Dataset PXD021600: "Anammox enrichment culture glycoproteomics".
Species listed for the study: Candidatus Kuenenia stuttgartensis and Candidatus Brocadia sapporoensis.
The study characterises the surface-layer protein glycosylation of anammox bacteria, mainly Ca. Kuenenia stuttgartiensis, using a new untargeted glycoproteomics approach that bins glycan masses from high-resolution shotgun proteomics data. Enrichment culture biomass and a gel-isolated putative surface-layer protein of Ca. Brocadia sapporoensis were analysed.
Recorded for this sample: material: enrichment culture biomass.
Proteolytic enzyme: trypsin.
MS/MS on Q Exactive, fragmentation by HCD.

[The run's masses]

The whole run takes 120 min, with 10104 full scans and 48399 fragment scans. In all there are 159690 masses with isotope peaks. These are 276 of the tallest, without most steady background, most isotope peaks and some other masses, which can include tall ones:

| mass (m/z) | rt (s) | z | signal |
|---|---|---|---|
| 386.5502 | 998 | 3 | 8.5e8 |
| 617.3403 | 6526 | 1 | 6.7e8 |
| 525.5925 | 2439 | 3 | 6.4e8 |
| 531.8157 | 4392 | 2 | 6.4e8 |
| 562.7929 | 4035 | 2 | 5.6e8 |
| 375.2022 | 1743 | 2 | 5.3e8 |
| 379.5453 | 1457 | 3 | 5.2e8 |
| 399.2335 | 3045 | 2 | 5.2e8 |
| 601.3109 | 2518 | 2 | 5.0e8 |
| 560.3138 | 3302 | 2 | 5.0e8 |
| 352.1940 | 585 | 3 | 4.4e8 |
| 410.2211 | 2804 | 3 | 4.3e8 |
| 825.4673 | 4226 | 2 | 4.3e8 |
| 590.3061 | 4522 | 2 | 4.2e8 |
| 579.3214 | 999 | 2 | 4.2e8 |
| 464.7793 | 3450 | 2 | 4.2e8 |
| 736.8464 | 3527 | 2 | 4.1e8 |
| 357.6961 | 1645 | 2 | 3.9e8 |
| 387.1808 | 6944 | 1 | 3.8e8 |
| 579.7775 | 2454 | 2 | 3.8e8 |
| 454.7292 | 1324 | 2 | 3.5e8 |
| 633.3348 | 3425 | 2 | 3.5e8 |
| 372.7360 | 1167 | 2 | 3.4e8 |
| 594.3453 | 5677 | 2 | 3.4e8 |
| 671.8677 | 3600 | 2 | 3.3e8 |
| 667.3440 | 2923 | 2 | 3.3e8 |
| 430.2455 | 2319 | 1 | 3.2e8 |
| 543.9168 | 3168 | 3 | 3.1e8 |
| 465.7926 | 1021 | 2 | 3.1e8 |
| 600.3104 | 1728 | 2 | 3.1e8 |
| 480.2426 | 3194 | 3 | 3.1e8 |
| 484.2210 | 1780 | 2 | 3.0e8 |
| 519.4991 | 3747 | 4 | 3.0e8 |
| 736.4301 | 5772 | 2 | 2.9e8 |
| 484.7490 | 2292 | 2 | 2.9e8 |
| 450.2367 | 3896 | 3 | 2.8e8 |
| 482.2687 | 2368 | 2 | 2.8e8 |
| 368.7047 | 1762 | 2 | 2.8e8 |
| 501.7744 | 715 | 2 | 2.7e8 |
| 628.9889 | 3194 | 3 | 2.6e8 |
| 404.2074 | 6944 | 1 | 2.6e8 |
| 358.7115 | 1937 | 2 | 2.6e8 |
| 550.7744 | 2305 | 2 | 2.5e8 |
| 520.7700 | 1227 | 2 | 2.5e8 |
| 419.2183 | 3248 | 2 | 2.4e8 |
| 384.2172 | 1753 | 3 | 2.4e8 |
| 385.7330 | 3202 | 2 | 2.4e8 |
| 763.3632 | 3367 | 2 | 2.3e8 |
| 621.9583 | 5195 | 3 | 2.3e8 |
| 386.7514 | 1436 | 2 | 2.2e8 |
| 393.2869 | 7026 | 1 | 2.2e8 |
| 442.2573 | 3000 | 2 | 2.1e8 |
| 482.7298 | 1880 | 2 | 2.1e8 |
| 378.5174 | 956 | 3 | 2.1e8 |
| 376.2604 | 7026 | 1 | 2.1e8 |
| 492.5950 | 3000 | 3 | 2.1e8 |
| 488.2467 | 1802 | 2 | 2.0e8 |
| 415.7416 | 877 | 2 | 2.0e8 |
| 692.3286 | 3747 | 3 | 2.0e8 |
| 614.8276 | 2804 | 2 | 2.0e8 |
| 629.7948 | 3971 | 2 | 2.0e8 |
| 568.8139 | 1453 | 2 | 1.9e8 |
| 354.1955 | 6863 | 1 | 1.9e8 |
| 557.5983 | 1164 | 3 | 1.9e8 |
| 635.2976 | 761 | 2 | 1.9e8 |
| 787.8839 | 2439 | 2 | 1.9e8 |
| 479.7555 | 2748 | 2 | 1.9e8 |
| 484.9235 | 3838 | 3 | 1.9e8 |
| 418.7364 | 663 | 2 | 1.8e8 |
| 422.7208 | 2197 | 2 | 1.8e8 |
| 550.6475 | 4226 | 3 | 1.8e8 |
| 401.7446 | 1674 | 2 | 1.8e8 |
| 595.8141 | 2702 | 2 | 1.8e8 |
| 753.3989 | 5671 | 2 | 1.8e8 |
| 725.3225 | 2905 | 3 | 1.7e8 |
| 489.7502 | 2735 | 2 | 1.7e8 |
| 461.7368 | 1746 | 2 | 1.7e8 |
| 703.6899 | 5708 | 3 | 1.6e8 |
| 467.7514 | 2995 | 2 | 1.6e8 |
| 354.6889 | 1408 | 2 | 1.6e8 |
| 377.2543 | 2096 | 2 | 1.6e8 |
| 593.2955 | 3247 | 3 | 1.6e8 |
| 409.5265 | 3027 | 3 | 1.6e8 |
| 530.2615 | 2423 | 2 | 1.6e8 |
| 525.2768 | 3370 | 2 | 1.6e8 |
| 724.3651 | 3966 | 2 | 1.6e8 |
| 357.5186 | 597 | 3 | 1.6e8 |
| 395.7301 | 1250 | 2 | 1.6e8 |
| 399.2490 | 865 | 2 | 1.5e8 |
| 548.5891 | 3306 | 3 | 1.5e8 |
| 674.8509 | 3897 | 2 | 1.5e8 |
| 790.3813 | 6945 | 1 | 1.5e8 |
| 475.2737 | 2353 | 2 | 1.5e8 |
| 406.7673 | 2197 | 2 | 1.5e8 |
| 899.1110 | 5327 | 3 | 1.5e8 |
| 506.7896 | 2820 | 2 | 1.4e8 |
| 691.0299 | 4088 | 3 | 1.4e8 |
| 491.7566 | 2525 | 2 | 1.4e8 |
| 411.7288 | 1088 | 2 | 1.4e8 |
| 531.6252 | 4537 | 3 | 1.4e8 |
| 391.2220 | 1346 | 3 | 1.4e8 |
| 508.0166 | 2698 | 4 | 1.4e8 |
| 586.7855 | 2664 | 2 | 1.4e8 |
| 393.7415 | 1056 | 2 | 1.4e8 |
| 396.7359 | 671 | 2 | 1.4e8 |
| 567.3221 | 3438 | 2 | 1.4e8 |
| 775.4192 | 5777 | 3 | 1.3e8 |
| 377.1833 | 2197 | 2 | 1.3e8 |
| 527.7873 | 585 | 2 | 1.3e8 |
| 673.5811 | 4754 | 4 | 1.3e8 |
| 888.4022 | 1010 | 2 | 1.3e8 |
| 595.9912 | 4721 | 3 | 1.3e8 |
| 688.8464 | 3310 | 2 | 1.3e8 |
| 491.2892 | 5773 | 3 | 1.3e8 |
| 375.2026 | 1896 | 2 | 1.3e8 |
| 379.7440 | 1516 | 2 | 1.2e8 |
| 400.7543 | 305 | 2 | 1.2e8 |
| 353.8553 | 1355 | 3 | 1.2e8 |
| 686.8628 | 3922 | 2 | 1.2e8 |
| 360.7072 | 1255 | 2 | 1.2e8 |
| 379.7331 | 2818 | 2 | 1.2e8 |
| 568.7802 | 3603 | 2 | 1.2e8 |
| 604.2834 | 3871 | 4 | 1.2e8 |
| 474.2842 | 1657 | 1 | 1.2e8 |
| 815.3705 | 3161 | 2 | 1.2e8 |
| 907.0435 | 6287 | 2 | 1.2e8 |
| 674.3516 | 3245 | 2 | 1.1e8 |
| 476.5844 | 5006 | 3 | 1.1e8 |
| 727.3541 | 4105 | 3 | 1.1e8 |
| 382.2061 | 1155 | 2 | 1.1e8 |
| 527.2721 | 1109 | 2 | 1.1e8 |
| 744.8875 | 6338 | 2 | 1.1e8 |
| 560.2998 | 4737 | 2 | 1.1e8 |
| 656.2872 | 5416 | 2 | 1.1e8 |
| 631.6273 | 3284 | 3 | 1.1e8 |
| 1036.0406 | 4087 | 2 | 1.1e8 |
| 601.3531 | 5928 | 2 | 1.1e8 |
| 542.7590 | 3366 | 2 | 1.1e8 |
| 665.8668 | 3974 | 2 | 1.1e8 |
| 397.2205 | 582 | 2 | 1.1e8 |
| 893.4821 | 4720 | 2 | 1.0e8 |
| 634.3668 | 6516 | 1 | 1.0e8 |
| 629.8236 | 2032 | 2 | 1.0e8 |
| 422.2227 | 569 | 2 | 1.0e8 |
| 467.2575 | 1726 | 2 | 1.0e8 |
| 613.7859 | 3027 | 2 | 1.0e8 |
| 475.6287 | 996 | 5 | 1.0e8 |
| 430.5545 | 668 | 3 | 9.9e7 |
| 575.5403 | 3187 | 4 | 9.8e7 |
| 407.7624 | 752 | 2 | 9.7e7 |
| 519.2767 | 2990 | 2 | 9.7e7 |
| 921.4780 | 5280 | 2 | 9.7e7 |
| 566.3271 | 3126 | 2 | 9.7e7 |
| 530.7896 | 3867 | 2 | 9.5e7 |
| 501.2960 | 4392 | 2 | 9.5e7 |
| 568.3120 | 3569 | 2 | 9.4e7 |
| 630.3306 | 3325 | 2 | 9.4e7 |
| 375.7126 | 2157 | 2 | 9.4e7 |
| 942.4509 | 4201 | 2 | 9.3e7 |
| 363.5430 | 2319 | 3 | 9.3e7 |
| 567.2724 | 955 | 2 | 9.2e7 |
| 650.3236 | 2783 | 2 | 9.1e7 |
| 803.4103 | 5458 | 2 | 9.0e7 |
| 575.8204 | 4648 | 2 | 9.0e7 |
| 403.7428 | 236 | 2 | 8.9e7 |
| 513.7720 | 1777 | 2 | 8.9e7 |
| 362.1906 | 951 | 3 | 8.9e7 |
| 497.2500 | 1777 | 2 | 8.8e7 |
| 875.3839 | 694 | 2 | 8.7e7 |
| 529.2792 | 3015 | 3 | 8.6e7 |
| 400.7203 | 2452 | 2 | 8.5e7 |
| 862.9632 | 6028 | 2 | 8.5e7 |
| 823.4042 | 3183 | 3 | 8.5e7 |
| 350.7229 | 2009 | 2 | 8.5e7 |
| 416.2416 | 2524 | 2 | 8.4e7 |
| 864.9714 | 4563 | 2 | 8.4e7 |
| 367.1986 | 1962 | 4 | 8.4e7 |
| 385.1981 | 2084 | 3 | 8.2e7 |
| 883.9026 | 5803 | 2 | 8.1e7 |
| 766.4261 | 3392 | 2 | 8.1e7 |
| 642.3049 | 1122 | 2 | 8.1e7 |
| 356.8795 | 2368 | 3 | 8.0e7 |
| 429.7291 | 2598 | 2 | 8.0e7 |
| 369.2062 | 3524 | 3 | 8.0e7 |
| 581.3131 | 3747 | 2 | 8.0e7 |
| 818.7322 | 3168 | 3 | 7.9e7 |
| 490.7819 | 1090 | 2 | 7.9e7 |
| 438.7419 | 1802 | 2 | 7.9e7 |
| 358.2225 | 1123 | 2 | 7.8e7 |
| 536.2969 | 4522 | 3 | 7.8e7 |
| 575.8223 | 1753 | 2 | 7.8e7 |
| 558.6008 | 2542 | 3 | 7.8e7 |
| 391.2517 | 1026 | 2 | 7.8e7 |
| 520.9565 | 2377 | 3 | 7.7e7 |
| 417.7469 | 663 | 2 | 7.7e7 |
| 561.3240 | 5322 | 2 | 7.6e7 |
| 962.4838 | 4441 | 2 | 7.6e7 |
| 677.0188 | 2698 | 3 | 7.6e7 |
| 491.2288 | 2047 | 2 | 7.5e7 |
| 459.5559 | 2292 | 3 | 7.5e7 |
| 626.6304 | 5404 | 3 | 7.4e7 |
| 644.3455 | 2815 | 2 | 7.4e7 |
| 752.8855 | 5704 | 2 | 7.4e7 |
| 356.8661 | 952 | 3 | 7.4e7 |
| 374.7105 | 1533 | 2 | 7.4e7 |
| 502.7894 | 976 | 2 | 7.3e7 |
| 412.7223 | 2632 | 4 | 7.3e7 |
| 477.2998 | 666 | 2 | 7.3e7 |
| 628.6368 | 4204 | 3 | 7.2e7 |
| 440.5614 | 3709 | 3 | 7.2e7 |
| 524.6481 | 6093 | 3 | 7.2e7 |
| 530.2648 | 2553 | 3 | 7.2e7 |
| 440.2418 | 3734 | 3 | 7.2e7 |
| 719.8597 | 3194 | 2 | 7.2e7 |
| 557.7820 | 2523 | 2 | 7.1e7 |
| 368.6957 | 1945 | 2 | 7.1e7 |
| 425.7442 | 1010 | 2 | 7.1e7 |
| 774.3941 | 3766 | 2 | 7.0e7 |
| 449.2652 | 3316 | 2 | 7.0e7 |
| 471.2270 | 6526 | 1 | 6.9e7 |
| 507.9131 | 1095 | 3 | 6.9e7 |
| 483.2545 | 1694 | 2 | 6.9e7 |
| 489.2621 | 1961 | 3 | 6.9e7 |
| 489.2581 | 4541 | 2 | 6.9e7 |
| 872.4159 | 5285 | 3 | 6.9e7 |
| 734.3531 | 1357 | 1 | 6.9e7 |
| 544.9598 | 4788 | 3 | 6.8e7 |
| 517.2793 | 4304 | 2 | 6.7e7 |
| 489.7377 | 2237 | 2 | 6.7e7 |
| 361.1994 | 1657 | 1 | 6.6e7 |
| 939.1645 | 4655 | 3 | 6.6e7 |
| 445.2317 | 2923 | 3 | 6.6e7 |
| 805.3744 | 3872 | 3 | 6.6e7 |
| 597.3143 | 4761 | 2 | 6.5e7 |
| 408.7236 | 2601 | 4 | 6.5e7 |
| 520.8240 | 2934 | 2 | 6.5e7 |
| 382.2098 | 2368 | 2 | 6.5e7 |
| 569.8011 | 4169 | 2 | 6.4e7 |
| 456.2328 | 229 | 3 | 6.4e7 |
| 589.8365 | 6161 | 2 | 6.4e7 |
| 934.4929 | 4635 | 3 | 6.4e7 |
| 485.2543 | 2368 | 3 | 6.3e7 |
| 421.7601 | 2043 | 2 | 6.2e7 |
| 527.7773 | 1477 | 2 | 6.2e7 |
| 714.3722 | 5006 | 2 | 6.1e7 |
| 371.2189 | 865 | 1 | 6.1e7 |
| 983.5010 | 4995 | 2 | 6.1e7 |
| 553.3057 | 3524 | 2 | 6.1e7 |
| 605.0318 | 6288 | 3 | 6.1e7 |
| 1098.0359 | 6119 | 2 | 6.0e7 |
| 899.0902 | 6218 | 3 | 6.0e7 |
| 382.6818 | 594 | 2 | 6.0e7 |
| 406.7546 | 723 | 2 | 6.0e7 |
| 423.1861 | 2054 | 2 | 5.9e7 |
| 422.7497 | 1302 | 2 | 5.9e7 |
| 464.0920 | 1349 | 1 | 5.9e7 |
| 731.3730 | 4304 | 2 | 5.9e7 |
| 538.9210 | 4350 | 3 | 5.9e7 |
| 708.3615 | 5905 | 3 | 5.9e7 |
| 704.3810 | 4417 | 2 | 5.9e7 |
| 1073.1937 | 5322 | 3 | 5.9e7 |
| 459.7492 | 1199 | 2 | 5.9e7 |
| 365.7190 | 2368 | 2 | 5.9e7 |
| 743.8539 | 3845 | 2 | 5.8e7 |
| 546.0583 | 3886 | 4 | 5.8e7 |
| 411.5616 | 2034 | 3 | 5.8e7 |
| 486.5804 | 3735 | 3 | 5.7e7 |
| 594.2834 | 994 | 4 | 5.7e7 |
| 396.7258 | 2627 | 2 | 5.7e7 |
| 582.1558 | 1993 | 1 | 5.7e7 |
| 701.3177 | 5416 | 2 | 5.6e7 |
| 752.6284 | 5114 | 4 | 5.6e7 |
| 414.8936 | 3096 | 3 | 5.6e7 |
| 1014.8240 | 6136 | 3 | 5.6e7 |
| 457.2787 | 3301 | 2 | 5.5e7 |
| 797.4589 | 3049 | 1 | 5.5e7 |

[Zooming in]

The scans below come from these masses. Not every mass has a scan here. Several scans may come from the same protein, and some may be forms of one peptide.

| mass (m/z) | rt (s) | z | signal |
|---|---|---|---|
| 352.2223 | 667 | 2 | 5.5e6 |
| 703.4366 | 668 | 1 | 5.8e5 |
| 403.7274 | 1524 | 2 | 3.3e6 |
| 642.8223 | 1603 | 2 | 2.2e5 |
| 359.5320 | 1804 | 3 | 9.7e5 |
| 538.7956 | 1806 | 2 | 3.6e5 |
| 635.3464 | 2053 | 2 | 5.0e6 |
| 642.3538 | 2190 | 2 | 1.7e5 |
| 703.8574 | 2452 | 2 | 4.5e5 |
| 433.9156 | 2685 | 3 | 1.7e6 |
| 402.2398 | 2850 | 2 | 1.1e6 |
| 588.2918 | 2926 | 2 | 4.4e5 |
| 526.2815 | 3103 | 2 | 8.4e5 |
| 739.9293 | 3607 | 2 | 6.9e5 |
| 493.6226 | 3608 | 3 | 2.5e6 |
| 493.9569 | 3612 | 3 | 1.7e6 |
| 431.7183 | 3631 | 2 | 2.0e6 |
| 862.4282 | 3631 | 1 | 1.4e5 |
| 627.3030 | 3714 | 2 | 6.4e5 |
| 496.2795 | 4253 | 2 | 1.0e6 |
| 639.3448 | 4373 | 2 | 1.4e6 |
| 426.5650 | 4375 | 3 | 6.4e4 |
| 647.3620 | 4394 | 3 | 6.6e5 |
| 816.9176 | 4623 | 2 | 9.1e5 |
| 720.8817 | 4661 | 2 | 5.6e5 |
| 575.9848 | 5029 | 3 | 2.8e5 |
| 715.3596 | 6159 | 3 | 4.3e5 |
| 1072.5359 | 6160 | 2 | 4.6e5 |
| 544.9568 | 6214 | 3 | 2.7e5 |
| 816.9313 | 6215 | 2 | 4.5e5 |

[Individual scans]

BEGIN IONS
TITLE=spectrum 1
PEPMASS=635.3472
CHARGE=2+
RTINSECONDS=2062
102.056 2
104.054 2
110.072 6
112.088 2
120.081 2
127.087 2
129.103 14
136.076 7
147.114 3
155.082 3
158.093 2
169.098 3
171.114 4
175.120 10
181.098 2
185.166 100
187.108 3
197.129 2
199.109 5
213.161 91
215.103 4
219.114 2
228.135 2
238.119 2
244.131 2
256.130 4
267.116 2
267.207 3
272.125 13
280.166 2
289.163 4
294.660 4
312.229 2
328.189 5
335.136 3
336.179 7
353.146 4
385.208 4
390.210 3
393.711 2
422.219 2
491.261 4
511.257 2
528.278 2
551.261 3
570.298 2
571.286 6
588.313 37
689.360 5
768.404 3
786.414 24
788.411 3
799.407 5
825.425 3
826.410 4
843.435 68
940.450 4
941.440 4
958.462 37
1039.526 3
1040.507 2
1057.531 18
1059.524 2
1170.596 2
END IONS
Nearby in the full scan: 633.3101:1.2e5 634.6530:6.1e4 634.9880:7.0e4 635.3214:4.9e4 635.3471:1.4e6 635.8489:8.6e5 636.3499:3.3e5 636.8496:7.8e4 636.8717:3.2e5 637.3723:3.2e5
First choice: VLVDGPTPTTNR (high, 99%)
Assigned peaks:
a2 185.166
b2 213.161
y8 843.435
y5 588.313
y9 958.462
y7 786.414
y10 1057.531
VDG internal 272.125
y1 175.120
y6-H2O^2 336.179
y5-NH3 571.286
LVD internal 328.189
y6 689.360
PT internal 199.109
y2 289.163
VD internal 215.103
y8-NH3 826.410
LVDG internal 385.208
PT-CO internal 171.114
GPT internal 256.130
y9-H2O 940.450
y9-NH3 941.440
y4 491.261
y10-H2O 1039.526
GP internal 155.082
y7-H2O 768.404
y3 390.210
y8-H2O 825.425
VD-CO internal 187.108
y10-NH3 1040.507
GP-CO internal 127.087
imm(R-NH3) 112.088
b3 312.229
y1-NH3 158.093
y7^2 393.711
GPT-H2O internal 238.119
PT-H2O internal 181.098
y5-H2O 570.298
y8^2 422.219

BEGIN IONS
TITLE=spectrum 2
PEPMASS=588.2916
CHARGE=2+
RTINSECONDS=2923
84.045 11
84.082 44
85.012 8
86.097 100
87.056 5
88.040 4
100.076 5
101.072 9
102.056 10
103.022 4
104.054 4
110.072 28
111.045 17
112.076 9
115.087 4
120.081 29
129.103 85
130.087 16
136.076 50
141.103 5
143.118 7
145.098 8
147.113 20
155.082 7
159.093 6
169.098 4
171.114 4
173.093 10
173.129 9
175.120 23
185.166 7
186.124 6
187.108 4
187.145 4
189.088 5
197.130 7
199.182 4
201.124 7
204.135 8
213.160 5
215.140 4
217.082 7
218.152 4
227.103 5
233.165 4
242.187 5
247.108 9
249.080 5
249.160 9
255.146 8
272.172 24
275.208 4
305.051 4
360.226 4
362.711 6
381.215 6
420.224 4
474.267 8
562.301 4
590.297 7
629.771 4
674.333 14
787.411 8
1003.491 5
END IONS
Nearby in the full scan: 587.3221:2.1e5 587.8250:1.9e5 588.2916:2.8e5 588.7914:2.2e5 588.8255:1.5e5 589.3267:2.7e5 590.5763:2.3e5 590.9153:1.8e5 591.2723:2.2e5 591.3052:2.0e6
First choice: ATSELSWEPR (high, 99%)
Assigned peaks:
imm(L/I) 86.097
y2 272.172
y1 175.120
y5 674.333
imm(E-H2O) 84.045
b2 173.093
imm(E) 102.056
a2 145.098
y2-NH3 255.146
y6 787.411
b2-H2O 155.082
imm(W) 159.093
y8 1003.491

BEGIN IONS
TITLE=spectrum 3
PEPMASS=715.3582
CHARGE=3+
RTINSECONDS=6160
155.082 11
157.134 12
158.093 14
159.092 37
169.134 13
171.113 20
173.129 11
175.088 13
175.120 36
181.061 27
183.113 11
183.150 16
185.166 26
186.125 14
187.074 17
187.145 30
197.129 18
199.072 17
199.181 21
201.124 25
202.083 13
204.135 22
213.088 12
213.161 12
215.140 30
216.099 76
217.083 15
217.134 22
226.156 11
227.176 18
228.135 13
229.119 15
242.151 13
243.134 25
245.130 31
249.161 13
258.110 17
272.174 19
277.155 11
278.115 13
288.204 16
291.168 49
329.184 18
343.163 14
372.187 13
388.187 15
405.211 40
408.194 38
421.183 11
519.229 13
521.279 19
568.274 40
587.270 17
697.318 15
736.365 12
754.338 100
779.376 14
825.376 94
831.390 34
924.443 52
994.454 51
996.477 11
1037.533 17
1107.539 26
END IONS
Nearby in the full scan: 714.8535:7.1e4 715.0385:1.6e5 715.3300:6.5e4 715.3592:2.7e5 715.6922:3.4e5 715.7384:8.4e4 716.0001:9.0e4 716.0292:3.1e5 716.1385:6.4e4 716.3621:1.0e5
First choice: SQLEEPFYLLVAGEYNSGK (high, 99%)
Assigned peaks:
y7 754.338
y8 825.376
b2 216.099
y9 924.443
b8 994.454
y3 291.168
y5 568.274
y4 405.211
PFY internal 408.194
b7 831.390
PF internal 245.130
LE-CO internal 215.140
LV-CO internal 185.166
b9 1107.539
LE internal 243.134
PF-CO internal 217.134
y2 204.135
LL-CO internal 199.181
VA internal 171.113
PFYL internal 521.279
LL internal 227.176
b3 329.184
b5 587.270
GE internal 187.074
AGE internal 258.110
y10 1037.533
b2-NH3 199.072
y4-NH3 388.187
y6 697.318
y2-H2O 186.125
YN internal 278.115
YL-CO internal 249.161
QL internal 242.151
NS internal 202.083
VAG internal 228.135
LV internal 213.161
YL internal 277.155

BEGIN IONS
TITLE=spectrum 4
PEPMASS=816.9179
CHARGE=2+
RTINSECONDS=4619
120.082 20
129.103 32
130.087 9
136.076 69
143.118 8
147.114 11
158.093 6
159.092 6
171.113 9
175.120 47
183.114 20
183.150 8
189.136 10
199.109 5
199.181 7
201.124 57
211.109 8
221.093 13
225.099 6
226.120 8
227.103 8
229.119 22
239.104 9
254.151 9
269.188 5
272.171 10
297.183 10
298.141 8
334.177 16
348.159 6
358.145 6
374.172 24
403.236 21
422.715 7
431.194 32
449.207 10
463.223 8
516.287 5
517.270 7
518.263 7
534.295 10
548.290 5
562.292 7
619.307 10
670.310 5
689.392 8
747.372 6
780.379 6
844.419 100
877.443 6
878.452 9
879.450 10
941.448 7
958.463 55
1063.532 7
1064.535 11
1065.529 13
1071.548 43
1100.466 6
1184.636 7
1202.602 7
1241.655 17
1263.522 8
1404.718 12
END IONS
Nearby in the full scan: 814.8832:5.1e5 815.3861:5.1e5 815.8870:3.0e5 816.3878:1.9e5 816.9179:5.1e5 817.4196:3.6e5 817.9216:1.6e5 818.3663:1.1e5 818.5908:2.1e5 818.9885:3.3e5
First choice: EVYGLLNPQTDLDR (high, 99%)
Assigned peaks:
y7 844.419
imm(Y) 136.076
a2 201.124
y8 958.463
y1 175.120
y9 1071.548
b4-H2O 431.194
b3-H2O 374.172
b2 229.119
y3 403.236
y11 1241.655
YGL internal 334.177
YG internal 221.093
y12 1404.718
b4 449.207
y5 619.307
a5 534.295
GL internal 171.113
PQ internal 226.120
b2-H2O 211.109
GL-CO internal 143.118
y8-NH3 941.448
y10 1184.636
y4 518.263
b5 562.292
y7^2 422.715
y6 747.372
y1-NH3 158.093
PQTDLD internal 670.310

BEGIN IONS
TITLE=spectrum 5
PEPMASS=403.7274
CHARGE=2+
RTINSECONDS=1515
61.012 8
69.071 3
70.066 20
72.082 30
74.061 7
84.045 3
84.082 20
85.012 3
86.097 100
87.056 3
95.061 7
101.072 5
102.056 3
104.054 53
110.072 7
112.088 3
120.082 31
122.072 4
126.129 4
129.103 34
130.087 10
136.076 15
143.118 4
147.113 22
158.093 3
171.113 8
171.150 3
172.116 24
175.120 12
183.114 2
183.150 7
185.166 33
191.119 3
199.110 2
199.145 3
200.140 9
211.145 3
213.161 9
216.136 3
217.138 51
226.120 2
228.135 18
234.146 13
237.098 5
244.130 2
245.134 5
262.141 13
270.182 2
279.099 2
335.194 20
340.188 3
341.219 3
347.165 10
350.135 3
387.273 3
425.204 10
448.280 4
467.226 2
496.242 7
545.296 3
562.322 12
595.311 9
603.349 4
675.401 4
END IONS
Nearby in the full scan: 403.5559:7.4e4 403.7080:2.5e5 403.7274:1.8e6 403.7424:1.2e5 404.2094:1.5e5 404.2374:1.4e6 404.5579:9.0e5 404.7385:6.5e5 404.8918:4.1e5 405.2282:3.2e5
First choice: MLNITSK (high, 99%)
Assigned peaks:
imm(L/I) 86.097
imm(M) 104.054
a2 217.138
y1-H2O 129.103
y1 147.113
imm(K-NH3) 84.082
y3 335.194
LN internal 228.135
y2 234.146
y5 562.322
y1-NH3 130.087
LN-CO internal 200.140
imm(T) 74.061
b2 245.134
y4 448.280
y6 675.401
y2-H2O 216.136
y5-NH3 545.296
imm(N) 87.056
LNI internal 341.219

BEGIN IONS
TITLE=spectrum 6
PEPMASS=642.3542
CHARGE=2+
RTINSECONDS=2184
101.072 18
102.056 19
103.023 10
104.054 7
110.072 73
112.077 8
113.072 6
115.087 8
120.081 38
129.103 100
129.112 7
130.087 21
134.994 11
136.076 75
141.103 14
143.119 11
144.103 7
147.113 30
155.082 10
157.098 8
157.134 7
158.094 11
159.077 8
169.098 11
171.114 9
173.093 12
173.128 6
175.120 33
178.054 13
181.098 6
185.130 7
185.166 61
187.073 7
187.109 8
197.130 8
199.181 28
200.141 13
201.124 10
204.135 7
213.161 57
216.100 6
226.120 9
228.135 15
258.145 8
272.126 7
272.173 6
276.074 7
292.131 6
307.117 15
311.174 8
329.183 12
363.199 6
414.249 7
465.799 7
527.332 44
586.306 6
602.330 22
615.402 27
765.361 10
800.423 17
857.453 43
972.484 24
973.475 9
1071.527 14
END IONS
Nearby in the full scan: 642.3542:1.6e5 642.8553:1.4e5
First choice: unknown

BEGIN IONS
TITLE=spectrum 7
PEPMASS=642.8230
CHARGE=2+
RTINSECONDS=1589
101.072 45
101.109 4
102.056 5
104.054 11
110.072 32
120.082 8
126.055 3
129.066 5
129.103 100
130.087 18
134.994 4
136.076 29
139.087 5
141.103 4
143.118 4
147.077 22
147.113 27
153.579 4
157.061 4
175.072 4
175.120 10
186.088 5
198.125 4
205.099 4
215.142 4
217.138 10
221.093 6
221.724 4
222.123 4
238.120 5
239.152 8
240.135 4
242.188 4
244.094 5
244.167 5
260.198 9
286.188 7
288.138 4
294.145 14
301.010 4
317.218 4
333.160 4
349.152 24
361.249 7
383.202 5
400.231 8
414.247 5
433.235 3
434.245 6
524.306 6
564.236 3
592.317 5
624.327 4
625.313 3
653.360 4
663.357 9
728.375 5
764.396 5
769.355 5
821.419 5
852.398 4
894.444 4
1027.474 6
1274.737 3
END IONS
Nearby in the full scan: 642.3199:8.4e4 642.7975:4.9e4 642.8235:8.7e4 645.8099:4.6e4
First choice: KQDMQEYTLK as its M+1 isotope (high, 99%)
Assigned peaks:
y1-H2O 129.103
imm(Q) 101.072
imm(Y) 136.076
y1 147.113
y1-NH3 130.087
imm(M) 104.054
y2 260.198
b2-H2O 239.152
y3 361.249
y8 1027.474
y4 524.306
imm(E) 102.056
y6-NH3 764.396
a1 101.109
b2-NH3 240.135
y7-H2O 894.444
y2-H2O 242.188
y5 653.360

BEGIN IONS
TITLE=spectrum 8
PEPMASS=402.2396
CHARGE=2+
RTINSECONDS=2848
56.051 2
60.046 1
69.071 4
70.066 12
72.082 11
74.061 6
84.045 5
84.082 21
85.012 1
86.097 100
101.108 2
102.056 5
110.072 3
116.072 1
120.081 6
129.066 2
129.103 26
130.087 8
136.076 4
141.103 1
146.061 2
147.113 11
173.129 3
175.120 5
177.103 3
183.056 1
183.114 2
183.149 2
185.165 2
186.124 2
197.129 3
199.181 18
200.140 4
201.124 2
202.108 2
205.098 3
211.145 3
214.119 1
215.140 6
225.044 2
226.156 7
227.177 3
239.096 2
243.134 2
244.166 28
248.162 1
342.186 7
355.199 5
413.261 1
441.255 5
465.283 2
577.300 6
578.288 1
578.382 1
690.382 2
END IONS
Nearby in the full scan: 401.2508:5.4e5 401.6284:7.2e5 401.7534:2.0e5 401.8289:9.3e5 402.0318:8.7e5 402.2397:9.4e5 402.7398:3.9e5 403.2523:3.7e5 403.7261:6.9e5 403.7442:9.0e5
First choice: LLGFEPK (fairly high, 90%)
Assigned peaks:
imm(L/I) 86.097
y2 244.166
y1-H2O 129.103
imm(K-NH3) 84.082
a2 199.181
imm(P) 70.066
y1 147.113
y1-NH3 130.087
y2-H2O 226.156
y5 577.300
imm(F) 120.081
y3-H2O 355.199
imm(E) 102.056
imm(E-H2O) 84.045
GF-CO internal 177.103
GF internal 205.098
b2 227.177
imm(K) 101.108
y6 690.382

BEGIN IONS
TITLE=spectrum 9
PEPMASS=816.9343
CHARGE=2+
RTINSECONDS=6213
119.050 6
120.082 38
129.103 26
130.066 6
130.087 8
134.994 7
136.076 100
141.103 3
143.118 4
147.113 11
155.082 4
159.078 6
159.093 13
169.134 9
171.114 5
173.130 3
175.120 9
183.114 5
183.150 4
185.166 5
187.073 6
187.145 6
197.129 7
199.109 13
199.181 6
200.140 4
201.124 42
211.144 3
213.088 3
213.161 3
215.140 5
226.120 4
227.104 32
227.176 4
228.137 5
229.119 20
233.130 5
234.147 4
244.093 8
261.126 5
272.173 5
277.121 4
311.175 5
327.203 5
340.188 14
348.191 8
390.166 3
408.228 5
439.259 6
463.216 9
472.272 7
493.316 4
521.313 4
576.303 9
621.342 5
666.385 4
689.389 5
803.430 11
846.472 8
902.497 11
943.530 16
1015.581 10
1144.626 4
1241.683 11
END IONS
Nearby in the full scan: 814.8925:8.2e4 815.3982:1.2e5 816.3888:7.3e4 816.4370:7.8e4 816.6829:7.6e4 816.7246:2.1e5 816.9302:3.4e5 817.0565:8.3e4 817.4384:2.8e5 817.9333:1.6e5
First choice: DIYPEIVNLLDNSK (high, 99%)
Assigned peaks:
imm(Y) 136.076
a2 201.124
PE internal 227.104
y1-H2O 129.103
b2 229.119
PEI internal 340.188
PE-CO internal 199.109
y11 1241.683
y7 803.430
y8 902.497
y1 147.113
y9 1015.581
y4 463.216
y5 576.303
y3 348.191
y1-NH3 130.087
LL-CO internal 199.181
PEIV internal 439.259
y6 689.389
IVN internal 327.203
NL internal 228.137
IV-CO internal 185.166
YP internal 261.126
y11^2 621.342
YP-CO internal 233.130
y2 234.147
y10 1144.626
NL-CO internal 200.140
PEIVNL internal 666.385
LL internal 227.176
IV internal 213.161
YPE internal 390.166

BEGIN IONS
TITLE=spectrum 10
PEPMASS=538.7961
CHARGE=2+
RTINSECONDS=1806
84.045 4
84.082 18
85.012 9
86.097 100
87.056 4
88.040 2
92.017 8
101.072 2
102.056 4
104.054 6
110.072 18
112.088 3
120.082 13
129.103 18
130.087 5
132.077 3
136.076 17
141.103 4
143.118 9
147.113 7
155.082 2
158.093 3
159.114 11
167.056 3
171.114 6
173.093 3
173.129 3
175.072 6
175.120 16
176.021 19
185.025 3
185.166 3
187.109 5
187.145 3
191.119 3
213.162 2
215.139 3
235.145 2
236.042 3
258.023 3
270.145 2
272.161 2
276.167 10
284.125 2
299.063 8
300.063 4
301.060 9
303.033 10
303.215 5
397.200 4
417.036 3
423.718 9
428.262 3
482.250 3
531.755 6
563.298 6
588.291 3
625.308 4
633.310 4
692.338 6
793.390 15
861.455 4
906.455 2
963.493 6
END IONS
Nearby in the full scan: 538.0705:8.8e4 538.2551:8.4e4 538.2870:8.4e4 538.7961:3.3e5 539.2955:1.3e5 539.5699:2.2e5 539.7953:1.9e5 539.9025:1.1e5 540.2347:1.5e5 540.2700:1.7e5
First choice: IGITEMEKR (high, 99%)
Assigned peaks:
imm(L/I) 86.097
imm(K-NH3) 84.082
y1 175.120
y6 793.390
a2 143.118
b2 171.114
y4 563.298
imm(M) 104.054
y8 963.493
y5 692.338
y2 303.215
imm(E) 102.056
imm(E-H2O) 84.045
y6^2 397.200
y8^2 482.250
y1-NH3 158.093
imm(R-NH3) 112.088
GIT internal 272.161

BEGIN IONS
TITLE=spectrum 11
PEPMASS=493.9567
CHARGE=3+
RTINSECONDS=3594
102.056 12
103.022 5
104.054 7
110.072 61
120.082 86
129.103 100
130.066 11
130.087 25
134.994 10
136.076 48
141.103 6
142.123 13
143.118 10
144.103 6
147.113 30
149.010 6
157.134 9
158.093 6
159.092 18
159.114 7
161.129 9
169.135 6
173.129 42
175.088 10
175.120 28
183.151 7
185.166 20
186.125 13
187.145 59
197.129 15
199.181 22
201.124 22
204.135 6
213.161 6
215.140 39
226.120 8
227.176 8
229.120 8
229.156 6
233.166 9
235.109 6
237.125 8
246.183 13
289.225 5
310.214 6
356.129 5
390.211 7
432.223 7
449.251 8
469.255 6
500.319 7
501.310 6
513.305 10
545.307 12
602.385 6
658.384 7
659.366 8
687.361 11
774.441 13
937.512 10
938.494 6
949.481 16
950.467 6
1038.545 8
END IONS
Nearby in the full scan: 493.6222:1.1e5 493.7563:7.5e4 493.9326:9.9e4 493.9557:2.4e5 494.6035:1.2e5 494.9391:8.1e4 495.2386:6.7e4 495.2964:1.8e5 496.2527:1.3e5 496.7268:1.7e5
First choice: ITLLTYGDKVEVK as its M+1 isotope (high, 99%)
Assigned peaks:
y1-H2O 129.103
a2 187.145
imm(Y) 136.076
b2 215.140
y1 147.113
y1-NH3 130.087
b2-H2O 197.129
y2 246.183
y7 774.441
imm(E) 102.056
y8 937.512
y9 1038.545
y5 602.385
y8^2 469.255
y2-NH3 229.156
b3-H2O 310.214

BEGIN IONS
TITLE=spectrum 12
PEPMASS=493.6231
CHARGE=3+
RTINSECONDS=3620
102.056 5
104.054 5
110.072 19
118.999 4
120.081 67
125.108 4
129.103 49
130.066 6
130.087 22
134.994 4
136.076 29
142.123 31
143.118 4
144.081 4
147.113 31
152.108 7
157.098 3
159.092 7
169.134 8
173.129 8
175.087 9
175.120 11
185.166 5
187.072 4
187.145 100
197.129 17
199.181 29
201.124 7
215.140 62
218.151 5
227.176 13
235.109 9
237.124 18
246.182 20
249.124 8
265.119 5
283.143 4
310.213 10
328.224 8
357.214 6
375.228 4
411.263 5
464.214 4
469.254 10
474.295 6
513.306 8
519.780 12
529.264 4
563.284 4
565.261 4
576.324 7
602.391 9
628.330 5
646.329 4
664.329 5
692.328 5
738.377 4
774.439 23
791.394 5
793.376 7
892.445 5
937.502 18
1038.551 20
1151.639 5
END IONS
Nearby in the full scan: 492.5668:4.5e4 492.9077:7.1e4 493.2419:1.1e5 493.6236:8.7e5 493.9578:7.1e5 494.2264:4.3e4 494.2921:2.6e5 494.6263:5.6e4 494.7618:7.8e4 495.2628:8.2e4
First choice: ITLLTYGDKVEVK (high, 99%)
Assigned peaks:
a2 187.145
b2 215.140
y1-H2O 129.103
y1 147.113
imm(Y) 136.076
LL-CO internal 199.181
y7 774.439
y1-NH3 130.087
y2 246.182
y9 1038.551
TY-CO internal 237.124
y8 937.502
b2-H2O 197.129
LL internal 227.176
y9^2 519.780
y8^2 469.254
b3-H2O 310.213
y5 602.391
b3 328.224
y10^2 576.324
y3-H2O 357.214
y4 474.295
imm(E) 102.056
y10 1151.639
TY internal 265.119
y3 375.228
YGDK internal 464.214

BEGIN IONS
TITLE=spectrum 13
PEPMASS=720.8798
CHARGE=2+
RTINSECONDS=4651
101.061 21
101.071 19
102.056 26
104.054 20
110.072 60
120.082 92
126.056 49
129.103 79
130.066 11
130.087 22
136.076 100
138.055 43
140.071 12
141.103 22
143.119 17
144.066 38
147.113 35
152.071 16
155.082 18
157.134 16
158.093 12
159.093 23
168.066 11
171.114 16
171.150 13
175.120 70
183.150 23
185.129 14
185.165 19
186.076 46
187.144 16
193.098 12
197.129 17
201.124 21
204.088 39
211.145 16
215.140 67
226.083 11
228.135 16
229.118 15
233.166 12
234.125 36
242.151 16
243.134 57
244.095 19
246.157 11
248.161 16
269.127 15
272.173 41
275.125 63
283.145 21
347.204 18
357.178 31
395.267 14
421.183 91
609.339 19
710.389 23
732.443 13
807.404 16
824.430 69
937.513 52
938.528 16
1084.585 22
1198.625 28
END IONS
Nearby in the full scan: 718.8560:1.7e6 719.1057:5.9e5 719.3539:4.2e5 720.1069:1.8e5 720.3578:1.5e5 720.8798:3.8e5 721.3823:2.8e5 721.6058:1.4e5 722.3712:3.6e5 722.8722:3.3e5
First choice: LENFLNTYVTAR (high, 99%)
Assigned peaks:
imm(Y) 136.076
imm(F) 120.082
y1 175.120
y7 824.430
a2 215.140
b2 243.134
y8 937.513
b3 357.178
y10 1198.625
imm(E) 102.056
y6 710.389
y9 1084.585
y5 609.339
y3 347.204
y7-NH3 807.404
y1-NH3 158.093
y2 246.157

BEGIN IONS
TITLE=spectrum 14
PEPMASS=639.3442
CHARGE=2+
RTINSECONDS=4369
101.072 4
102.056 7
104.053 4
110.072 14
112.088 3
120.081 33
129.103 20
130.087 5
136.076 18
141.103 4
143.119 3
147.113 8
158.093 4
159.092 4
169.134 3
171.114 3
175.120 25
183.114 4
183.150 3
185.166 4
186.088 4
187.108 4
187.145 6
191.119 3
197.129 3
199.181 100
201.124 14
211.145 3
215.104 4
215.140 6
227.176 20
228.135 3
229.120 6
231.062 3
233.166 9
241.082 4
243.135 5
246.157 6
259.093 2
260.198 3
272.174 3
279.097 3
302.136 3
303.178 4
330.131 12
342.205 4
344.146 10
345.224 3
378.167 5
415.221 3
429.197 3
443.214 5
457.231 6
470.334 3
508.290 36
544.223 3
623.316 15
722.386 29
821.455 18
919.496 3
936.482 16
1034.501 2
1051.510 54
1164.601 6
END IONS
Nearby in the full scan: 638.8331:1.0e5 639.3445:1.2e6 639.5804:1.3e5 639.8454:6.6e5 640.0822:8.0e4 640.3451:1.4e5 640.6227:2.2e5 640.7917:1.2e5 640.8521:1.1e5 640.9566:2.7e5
First choice: IIDDVVDYVAR (high, 99%)
Assigned peaks:
a2 199.181
y9 1051.510
y4 508.290
y6 722.386
y1 175.120
b2 227.176
imm(Y) 136.076
y7 821.455
y8 936.482
y5 623.316
ID-CO internal 201.124
DDV internal 330.131
IDD internal 344.146
y10 1164.601
b4 457.231
y2 246.157
ID internal 229.120
VDY internal 378.167
IDDV internal 443.214
y1-NH3 158.093
b3 342.205
DV internal 215.104
DV-CO internal 187.108
DDVV internal 429.197
VA-CO internal 143.119
y3 345.224
DD internal 231.062
imm(R-NH3) 112.088
DY internal 279.097
VA internal 171.114

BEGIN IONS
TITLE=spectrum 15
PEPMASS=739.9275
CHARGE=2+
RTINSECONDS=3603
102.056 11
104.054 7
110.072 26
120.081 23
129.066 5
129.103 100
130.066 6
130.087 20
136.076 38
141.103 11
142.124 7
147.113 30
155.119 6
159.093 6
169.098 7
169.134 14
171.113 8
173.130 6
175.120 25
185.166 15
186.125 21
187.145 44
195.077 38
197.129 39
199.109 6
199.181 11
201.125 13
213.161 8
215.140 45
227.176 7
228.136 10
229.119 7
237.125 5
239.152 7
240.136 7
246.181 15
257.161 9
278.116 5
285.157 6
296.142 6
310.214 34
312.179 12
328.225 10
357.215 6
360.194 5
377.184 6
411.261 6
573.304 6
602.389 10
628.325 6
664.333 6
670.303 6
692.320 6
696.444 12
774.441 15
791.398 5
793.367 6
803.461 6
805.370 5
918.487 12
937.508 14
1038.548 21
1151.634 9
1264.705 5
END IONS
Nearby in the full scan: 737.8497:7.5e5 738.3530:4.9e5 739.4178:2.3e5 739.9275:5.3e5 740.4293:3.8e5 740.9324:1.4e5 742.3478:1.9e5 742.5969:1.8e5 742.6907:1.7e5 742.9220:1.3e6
The same neutral mass as scan 12, at another charge and at about the same time. Recurring here: that scan's b3, y1, y2, y5, y7, y8, y9 and y10.
First choice: ITLLTYGDKVEVK (high, 99%)
Assigned peaks:
y1-H2O 129.103
b2 215.140
a2 187.145
b2-H2O 197.129
imm(Y) 136.076
b3-H2O 310.214
y1 147.113
y9 1038.548
y1-NH3 130.087
y7 774.441
y2 246.181
y8 937.508
imm(E) 102.056
y5 602.389
b3 328.225
y10 1151.634
y3-H2O 357.215
y11 1264.705

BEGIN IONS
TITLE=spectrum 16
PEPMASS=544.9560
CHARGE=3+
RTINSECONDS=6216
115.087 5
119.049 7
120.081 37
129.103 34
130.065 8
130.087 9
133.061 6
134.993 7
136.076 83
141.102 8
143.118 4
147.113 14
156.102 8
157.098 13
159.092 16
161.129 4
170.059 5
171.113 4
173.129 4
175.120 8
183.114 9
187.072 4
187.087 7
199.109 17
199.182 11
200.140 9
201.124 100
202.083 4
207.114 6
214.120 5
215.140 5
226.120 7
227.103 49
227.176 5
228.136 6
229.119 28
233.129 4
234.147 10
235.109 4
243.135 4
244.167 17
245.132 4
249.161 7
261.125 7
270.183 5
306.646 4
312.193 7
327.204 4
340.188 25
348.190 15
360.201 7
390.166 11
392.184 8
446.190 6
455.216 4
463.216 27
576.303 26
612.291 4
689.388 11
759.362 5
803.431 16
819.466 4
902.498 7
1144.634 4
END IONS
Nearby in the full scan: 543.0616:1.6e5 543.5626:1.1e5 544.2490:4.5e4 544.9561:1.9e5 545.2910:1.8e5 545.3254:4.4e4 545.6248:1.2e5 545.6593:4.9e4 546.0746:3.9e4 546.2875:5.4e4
Same neutral mass as scan 9, in a different charge state and at about the same time. Shared peaks include scan 9's y2, y3, y4, y5, y6, y7, y8 and y10.
First choice: DIYPEIVNLLDNSK (high, 99%)
Assigned peaks:
a2 201.124
imm(Y) 136.076
PE internal 227.103
y1-H2O 129.103
b2 229.119
y4 463.216
y5 576.303
PEI internal 340.188
PE-CO internal 199.109
y7 803.431
y3 348.190
y1 147.113
YPE internal 390.166
LL-CO internal 199.182
y6 689.388
y2 234.147
NL-CO internal 200.140
y1-NH3 130.087
b3 392.184
y8 902.498
YP internal 261.125
NL internal 228.136
y4-NH3 446.190
VN internal 214.120
EI-CO internal 215.140
LL internal 227.176
EI internal 243.135
IVN internal 327.204
NS internal 202.083
y10 1144.634
YP-CO internal 233.129

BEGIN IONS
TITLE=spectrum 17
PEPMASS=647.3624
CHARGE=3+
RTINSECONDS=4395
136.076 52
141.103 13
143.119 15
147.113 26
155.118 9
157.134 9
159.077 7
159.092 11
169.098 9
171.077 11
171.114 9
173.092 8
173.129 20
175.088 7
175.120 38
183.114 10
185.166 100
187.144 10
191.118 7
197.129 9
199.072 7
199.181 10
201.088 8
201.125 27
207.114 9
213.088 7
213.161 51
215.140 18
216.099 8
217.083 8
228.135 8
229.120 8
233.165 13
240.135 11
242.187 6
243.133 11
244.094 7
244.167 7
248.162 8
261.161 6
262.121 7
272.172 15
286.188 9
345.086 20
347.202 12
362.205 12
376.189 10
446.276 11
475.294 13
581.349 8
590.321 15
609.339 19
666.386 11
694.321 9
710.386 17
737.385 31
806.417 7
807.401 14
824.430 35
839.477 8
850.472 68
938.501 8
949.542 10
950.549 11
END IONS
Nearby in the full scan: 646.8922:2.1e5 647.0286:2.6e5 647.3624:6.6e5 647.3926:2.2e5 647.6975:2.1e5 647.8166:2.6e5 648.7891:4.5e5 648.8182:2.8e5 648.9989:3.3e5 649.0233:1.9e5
First choice: LKEKLENFLNTYVTAR as its M+1 isotope (fairly high, 85%)
Assigned peaks:
imm(Y) 136.076
y1 175.120
y7 824.430
y5 609.339
y6 710.386
y7-NH3 807.401
y3 347.202
y4 446.276
y7-H2O 806.417
b2 242.187

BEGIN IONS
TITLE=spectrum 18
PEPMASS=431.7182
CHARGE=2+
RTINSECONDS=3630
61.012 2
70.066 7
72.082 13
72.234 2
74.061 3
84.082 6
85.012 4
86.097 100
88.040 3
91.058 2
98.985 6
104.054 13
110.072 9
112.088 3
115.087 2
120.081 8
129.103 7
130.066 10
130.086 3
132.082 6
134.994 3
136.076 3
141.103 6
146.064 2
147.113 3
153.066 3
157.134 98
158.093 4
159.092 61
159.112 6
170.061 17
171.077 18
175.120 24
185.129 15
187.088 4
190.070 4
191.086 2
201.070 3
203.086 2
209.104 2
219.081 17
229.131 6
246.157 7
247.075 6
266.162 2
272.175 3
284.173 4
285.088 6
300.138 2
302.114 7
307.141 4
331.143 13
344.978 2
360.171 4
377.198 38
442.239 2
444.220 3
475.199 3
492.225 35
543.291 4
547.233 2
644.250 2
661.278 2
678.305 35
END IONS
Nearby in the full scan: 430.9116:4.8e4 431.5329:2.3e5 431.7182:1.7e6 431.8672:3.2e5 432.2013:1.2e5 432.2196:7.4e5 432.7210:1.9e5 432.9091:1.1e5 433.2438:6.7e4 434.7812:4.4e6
First choice: ALWDMAR (high, 99%)
Assigned peaks:
imm(L/I) 86.097
a2 157.134
imm(W) 159.092
y3 377.198
y4 492.225
y5 678.305
y1 175.120
DM-CO internal 219.081
b2 185.129
imm(M) 104.054
y5-NH3^2 331.143
WD internal 302.114
y2 246.157
DM internal 247.075
y2-NH3 229.131
y1-NH3 158.093
y3-NH3 360.171
imm(D) 88.040
imm(R-NH3) 112.088
y4-NH3 475.199
MA internal 203.086
y5-NH3 661.278

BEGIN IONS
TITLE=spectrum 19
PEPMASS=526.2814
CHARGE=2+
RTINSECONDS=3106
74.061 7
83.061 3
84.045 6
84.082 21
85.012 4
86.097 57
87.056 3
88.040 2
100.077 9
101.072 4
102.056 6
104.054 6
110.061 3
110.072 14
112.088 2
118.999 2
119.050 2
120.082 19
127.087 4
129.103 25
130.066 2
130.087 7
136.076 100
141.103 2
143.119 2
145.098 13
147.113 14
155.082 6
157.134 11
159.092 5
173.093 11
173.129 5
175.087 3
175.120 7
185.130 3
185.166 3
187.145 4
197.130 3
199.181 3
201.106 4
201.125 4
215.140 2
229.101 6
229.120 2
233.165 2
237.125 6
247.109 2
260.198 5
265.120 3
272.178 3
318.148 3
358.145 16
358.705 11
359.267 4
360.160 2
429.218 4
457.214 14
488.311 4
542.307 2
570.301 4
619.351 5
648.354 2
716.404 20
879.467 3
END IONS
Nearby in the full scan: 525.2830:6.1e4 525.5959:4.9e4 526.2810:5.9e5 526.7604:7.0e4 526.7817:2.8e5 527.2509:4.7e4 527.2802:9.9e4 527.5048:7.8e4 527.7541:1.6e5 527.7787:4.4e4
First choice: ATYPMEVLK (high, 99%)
Assigned peaks:
imm(Y) 136.076
imm(L/I) 86.097
y1-H2O 129.103
imm(K-NH3) 84.082
y6 716.404
PME internal 358.145
PMEV internal 457.214
y1 147.113
a2 145.098
b2 173.093
y6^2 358.705
y1-NH3 130.087
imm(T) 74.061
TY-CO internal 237.125
imm(M) 104.054
b2-H2O 155.082
imm(E) 102.056
imm(E-H2O) 84.045
PM internal 229.101
y5 619.351
y2 260.198
PM-CO internal 201.106
y3 359.267
EV-CO internal 201.125
PMEVL internal 570.301
y4 488.311
y7 879.467
b3-H2O 318.148
TY internal 265.120
TY-H2O internal 247.109
EV internal 229.120
MEV internal 360.160

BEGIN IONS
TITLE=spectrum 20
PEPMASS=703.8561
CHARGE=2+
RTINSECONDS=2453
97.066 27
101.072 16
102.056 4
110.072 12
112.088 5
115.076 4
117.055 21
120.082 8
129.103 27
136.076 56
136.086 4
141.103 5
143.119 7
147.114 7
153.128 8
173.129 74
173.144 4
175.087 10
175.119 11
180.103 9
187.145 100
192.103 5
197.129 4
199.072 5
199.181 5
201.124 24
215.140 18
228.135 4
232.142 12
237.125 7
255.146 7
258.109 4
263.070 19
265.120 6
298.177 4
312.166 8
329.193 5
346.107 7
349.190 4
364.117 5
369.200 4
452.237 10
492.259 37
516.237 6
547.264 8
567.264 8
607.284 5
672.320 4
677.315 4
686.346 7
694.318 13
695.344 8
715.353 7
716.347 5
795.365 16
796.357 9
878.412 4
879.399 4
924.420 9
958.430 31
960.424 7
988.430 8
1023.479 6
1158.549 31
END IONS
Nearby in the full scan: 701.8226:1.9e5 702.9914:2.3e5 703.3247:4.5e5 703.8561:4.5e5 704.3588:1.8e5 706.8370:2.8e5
First choice: no reliable match

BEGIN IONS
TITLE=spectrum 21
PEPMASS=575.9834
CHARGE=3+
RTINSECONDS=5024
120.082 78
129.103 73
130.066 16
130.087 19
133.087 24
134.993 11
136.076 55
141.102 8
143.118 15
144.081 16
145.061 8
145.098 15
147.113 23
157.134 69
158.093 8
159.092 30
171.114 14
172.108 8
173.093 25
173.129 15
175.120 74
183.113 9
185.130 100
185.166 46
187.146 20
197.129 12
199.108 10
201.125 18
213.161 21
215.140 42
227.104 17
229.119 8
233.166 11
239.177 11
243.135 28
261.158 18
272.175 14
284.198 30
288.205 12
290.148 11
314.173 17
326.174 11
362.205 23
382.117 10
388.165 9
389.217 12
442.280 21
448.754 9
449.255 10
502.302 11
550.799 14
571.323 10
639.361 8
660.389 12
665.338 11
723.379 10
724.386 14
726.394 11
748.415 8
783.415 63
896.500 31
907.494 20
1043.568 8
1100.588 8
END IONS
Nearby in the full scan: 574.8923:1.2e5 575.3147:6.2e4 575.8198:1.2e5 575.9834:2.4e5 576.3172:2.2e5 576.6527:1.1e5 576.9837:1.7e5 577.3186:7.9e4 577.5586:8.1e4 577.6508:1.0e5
First choice: ALVLGGN(+0.98)GFIGSHLVDR (fairly high, 95%)
Assigned peaks:
b2 185.130
imm(F) 120.082
y1 175.120
a2 157.134
y7 783.415
y8 896.500
b3 284.198
y10^2 550.799
y3 389.217
y4 502.302
y13^2 665.338
y2 290.148
y6 726.394
y8^2+i 449.255
y8^2 448.754
y5 639.361
y9 1043.568
y10 1100.588
y1-NH3 158.093

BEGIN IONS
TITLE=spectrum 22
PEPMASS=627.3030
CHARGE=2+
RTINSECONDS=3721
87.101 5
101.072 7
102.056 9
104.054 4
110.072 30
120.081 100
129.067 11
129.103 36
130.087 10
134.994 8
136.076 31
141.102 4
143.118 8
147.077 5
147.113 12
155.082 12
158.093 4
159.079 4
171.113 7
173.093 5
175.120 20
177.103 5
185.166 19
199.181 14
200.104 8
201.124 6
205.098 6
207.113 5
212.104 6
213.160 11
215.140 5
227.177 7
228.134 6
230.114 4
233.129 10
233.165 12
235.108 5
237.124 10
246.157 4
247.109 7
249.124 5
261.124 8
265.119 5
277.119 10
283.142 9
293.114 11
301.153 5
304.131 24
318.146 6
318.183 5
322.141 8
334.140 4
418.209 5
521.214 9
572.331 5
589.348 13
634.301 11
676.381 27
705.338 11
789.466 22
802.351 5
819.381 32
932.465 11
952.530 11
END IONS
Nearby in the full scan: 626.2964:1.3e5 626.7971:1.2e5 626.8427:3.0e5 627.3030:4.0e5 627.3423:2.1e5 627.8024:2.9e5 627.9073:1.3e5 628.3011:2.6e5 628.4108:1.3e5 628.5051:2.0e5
First choice: SSFINALC(+57.02)GER (high, 99%)
Assigned peaks:
imm(F) 120.081
y7 819.381
b3-H2O 304.131
y1 175.120
y5 634.301
y8 932.465
y6 705.338
imm(E) 102.056
y4 521.214
b3 322.141
a2 147.077
y7-NH3 802.351
y1-NH3 158.093

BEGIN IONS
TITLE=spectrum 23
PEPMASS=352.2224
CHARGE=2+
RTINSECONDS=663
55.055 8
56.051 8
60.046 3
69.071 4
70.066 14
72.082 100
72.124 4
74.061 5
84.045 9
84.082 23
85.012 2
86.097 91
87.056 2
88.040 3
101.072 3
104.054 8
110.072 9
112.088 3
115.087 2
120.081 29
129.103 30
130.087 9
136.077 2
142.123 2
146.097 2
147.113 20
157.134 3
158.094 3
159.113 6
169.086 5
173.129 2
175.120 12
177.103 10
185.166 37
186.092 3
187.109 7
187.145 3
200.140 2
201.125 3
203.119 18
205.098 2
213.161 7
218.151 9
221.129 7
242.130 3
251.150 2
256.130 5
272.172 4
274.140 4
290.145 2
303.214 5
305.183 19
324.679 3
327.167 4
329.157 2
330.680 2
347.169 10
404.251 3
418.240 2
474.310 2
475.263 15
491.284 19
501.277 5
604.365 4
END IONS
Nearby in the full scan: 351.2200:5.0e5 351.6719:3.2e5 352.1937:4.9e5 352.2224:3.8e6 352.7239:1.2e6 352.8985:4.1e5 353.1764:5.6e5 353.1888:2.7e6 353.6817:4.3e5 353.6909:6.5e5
First choice: VLSVSAK (fairly high, 95%)
Assigned peaks:
imm(V) 72.082
imm(L/I) 86.097
a2 185.166
y1-H2O 129.103
imm(K-NH3) 84.082
y1 147.113
y3 305.183
y5 491.284
y1-NH3 130.087
y2 218.151
SV internal 187.109
b2 213.161
SV-CO internal 159.113
SVS-H2O internal 256.130
y6 604.365
SVS internal 274.140
y4 404.251
imm(S) 60.046
y2-NH3 201.125
y2-H2O 200.140

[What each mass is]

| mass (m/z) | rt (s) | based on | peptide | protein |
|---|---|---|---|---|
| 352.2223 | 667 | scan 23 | VLSVSAK | Conserved hypopethical protein (Q1Q1P4) |
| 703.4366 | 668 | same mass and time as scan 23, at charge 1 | VLSVSAK | Conserved hypopethical protein (Q1Q1P4) |
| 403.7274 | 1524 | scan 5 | MLNITSK | Conserved hypopethical protein (Q1Q1P4) |
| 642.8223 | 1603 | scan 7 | KQDMQEYTLK as its M+1 isotope | Conserved hypopethical protein (Q1Q1P4) |
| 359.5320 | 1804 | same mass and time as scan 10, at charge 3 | IGITEMEKR | Conserved hypopethical protein (Q1Q1P4) |
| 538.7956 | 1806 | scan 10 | IGITEMEKR | Conserved hypopethical protein (Q1Q1P4) |
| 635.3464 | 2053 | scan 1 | VLVDGPTPTTNR | Conserved hypopethical protein (Q1Q1P4) |
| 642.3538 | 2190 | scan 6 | unlabelled | - |
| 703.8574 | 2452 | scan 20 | unlabelled | - |
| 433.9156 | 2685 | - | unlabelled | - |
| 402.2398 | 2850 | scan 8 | LLGFEPK | Conserved hypopethical protein (Q1Q1P4) |
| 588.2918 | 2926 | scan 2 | ATSELSWEPR | galE |
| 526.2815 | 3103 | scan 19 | ATYPMEVLK | Conserved hypopethical protein (Q1Q1P4) |
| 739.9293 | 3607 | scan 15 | ITLLTYGDKVEVK | Conserved hypopethical protein (Q1Q1P4) |
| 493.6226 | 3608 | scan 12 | ITLLTYGDKVEVK | Conserved hypopethical protein (Q1Q1P4) |
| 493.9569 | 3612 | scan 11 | ITLLTYGDKVEVK as its M+1 isotope | Conserved hypopethical protein (Q1Q1P4) |
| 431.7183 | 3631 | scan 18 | ALWDMAR | Conserved hypopethical protein (Q1Q1P4) |
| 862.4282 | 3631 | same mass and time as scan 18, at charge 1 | ALWDMAR | Conserved hypopethical protein (Q1Q1P4) |
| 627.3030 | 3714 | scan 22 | SSFINALC(+57.02)GER | Conserved hypopethical protein (Q1Q1P4) |
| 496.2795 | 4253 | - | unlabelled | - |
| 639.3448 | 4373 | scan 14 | IIDDVVDYVAR | Conserved hypopethical protein (Q1Q1P4) |
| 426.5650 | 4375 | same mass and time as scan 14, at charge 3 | IIDDVVDYVAR | Conserved hypopethical protein (Q1Q1P4) |
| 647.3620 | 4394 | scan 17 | LKEKLENFLNTYVTAR as its M+1 isotope | Conserved hypopethical protein (Q1Q1P4) |
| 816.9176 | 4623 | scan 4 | EVYGLLNPQTDLDR | Conserved hypopethical protein (Q1Q1P4) |
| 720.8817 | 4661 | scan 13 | LENFLNTYVTAR | Conserved hypopethical protein (Q1Q1P4) |
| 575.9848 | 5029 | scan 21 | ALVLGGN(+0.98)GFIGSHLVDR | galE |
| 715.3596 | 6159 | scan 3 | SQLEEPFYLLVAGEYNSGK | Conserved hypopethical protein (Q1Q1P4) |
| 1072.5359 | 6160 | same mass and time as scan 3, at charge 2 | SQLEEPFYLLVAGEYNSGK | Conserved hypopethical protein (Q1Q1P4) |
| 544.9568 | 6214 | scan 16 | DIYPEIVNLLDNSK | Conserved hypopethical protein (Q1Q1P4) |
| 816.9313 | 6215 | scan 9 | DIYPEIVNLLDNSK | Conserved hypopethical protein (Q1Q1P4) |

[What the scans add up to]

- Scans 1, 3, 4, 5, 7, 8, 9, 10, 11, 12, 13, 14, 15, 16, 17, 18, 19, 22 and 23: 16 peptides of Conserved hypopethical protein (KsCSTR_15790, Q1Q1P4, Kuenenia stuttgartiensis). These scans cover residues 1-7, 12-25, 31-39, 45-99, 108-116, 205-218, 301-310, 322-337, 356-380 and 384-390 of its 581 residues.
- Scans 2 and 21: 2 peptides of UDP-glucose 4-epimerase (galE, Q1PVW9, Kuenenia stuttgartiensis). These scans cover residues 7-23 and 282-291 of its 309 residues.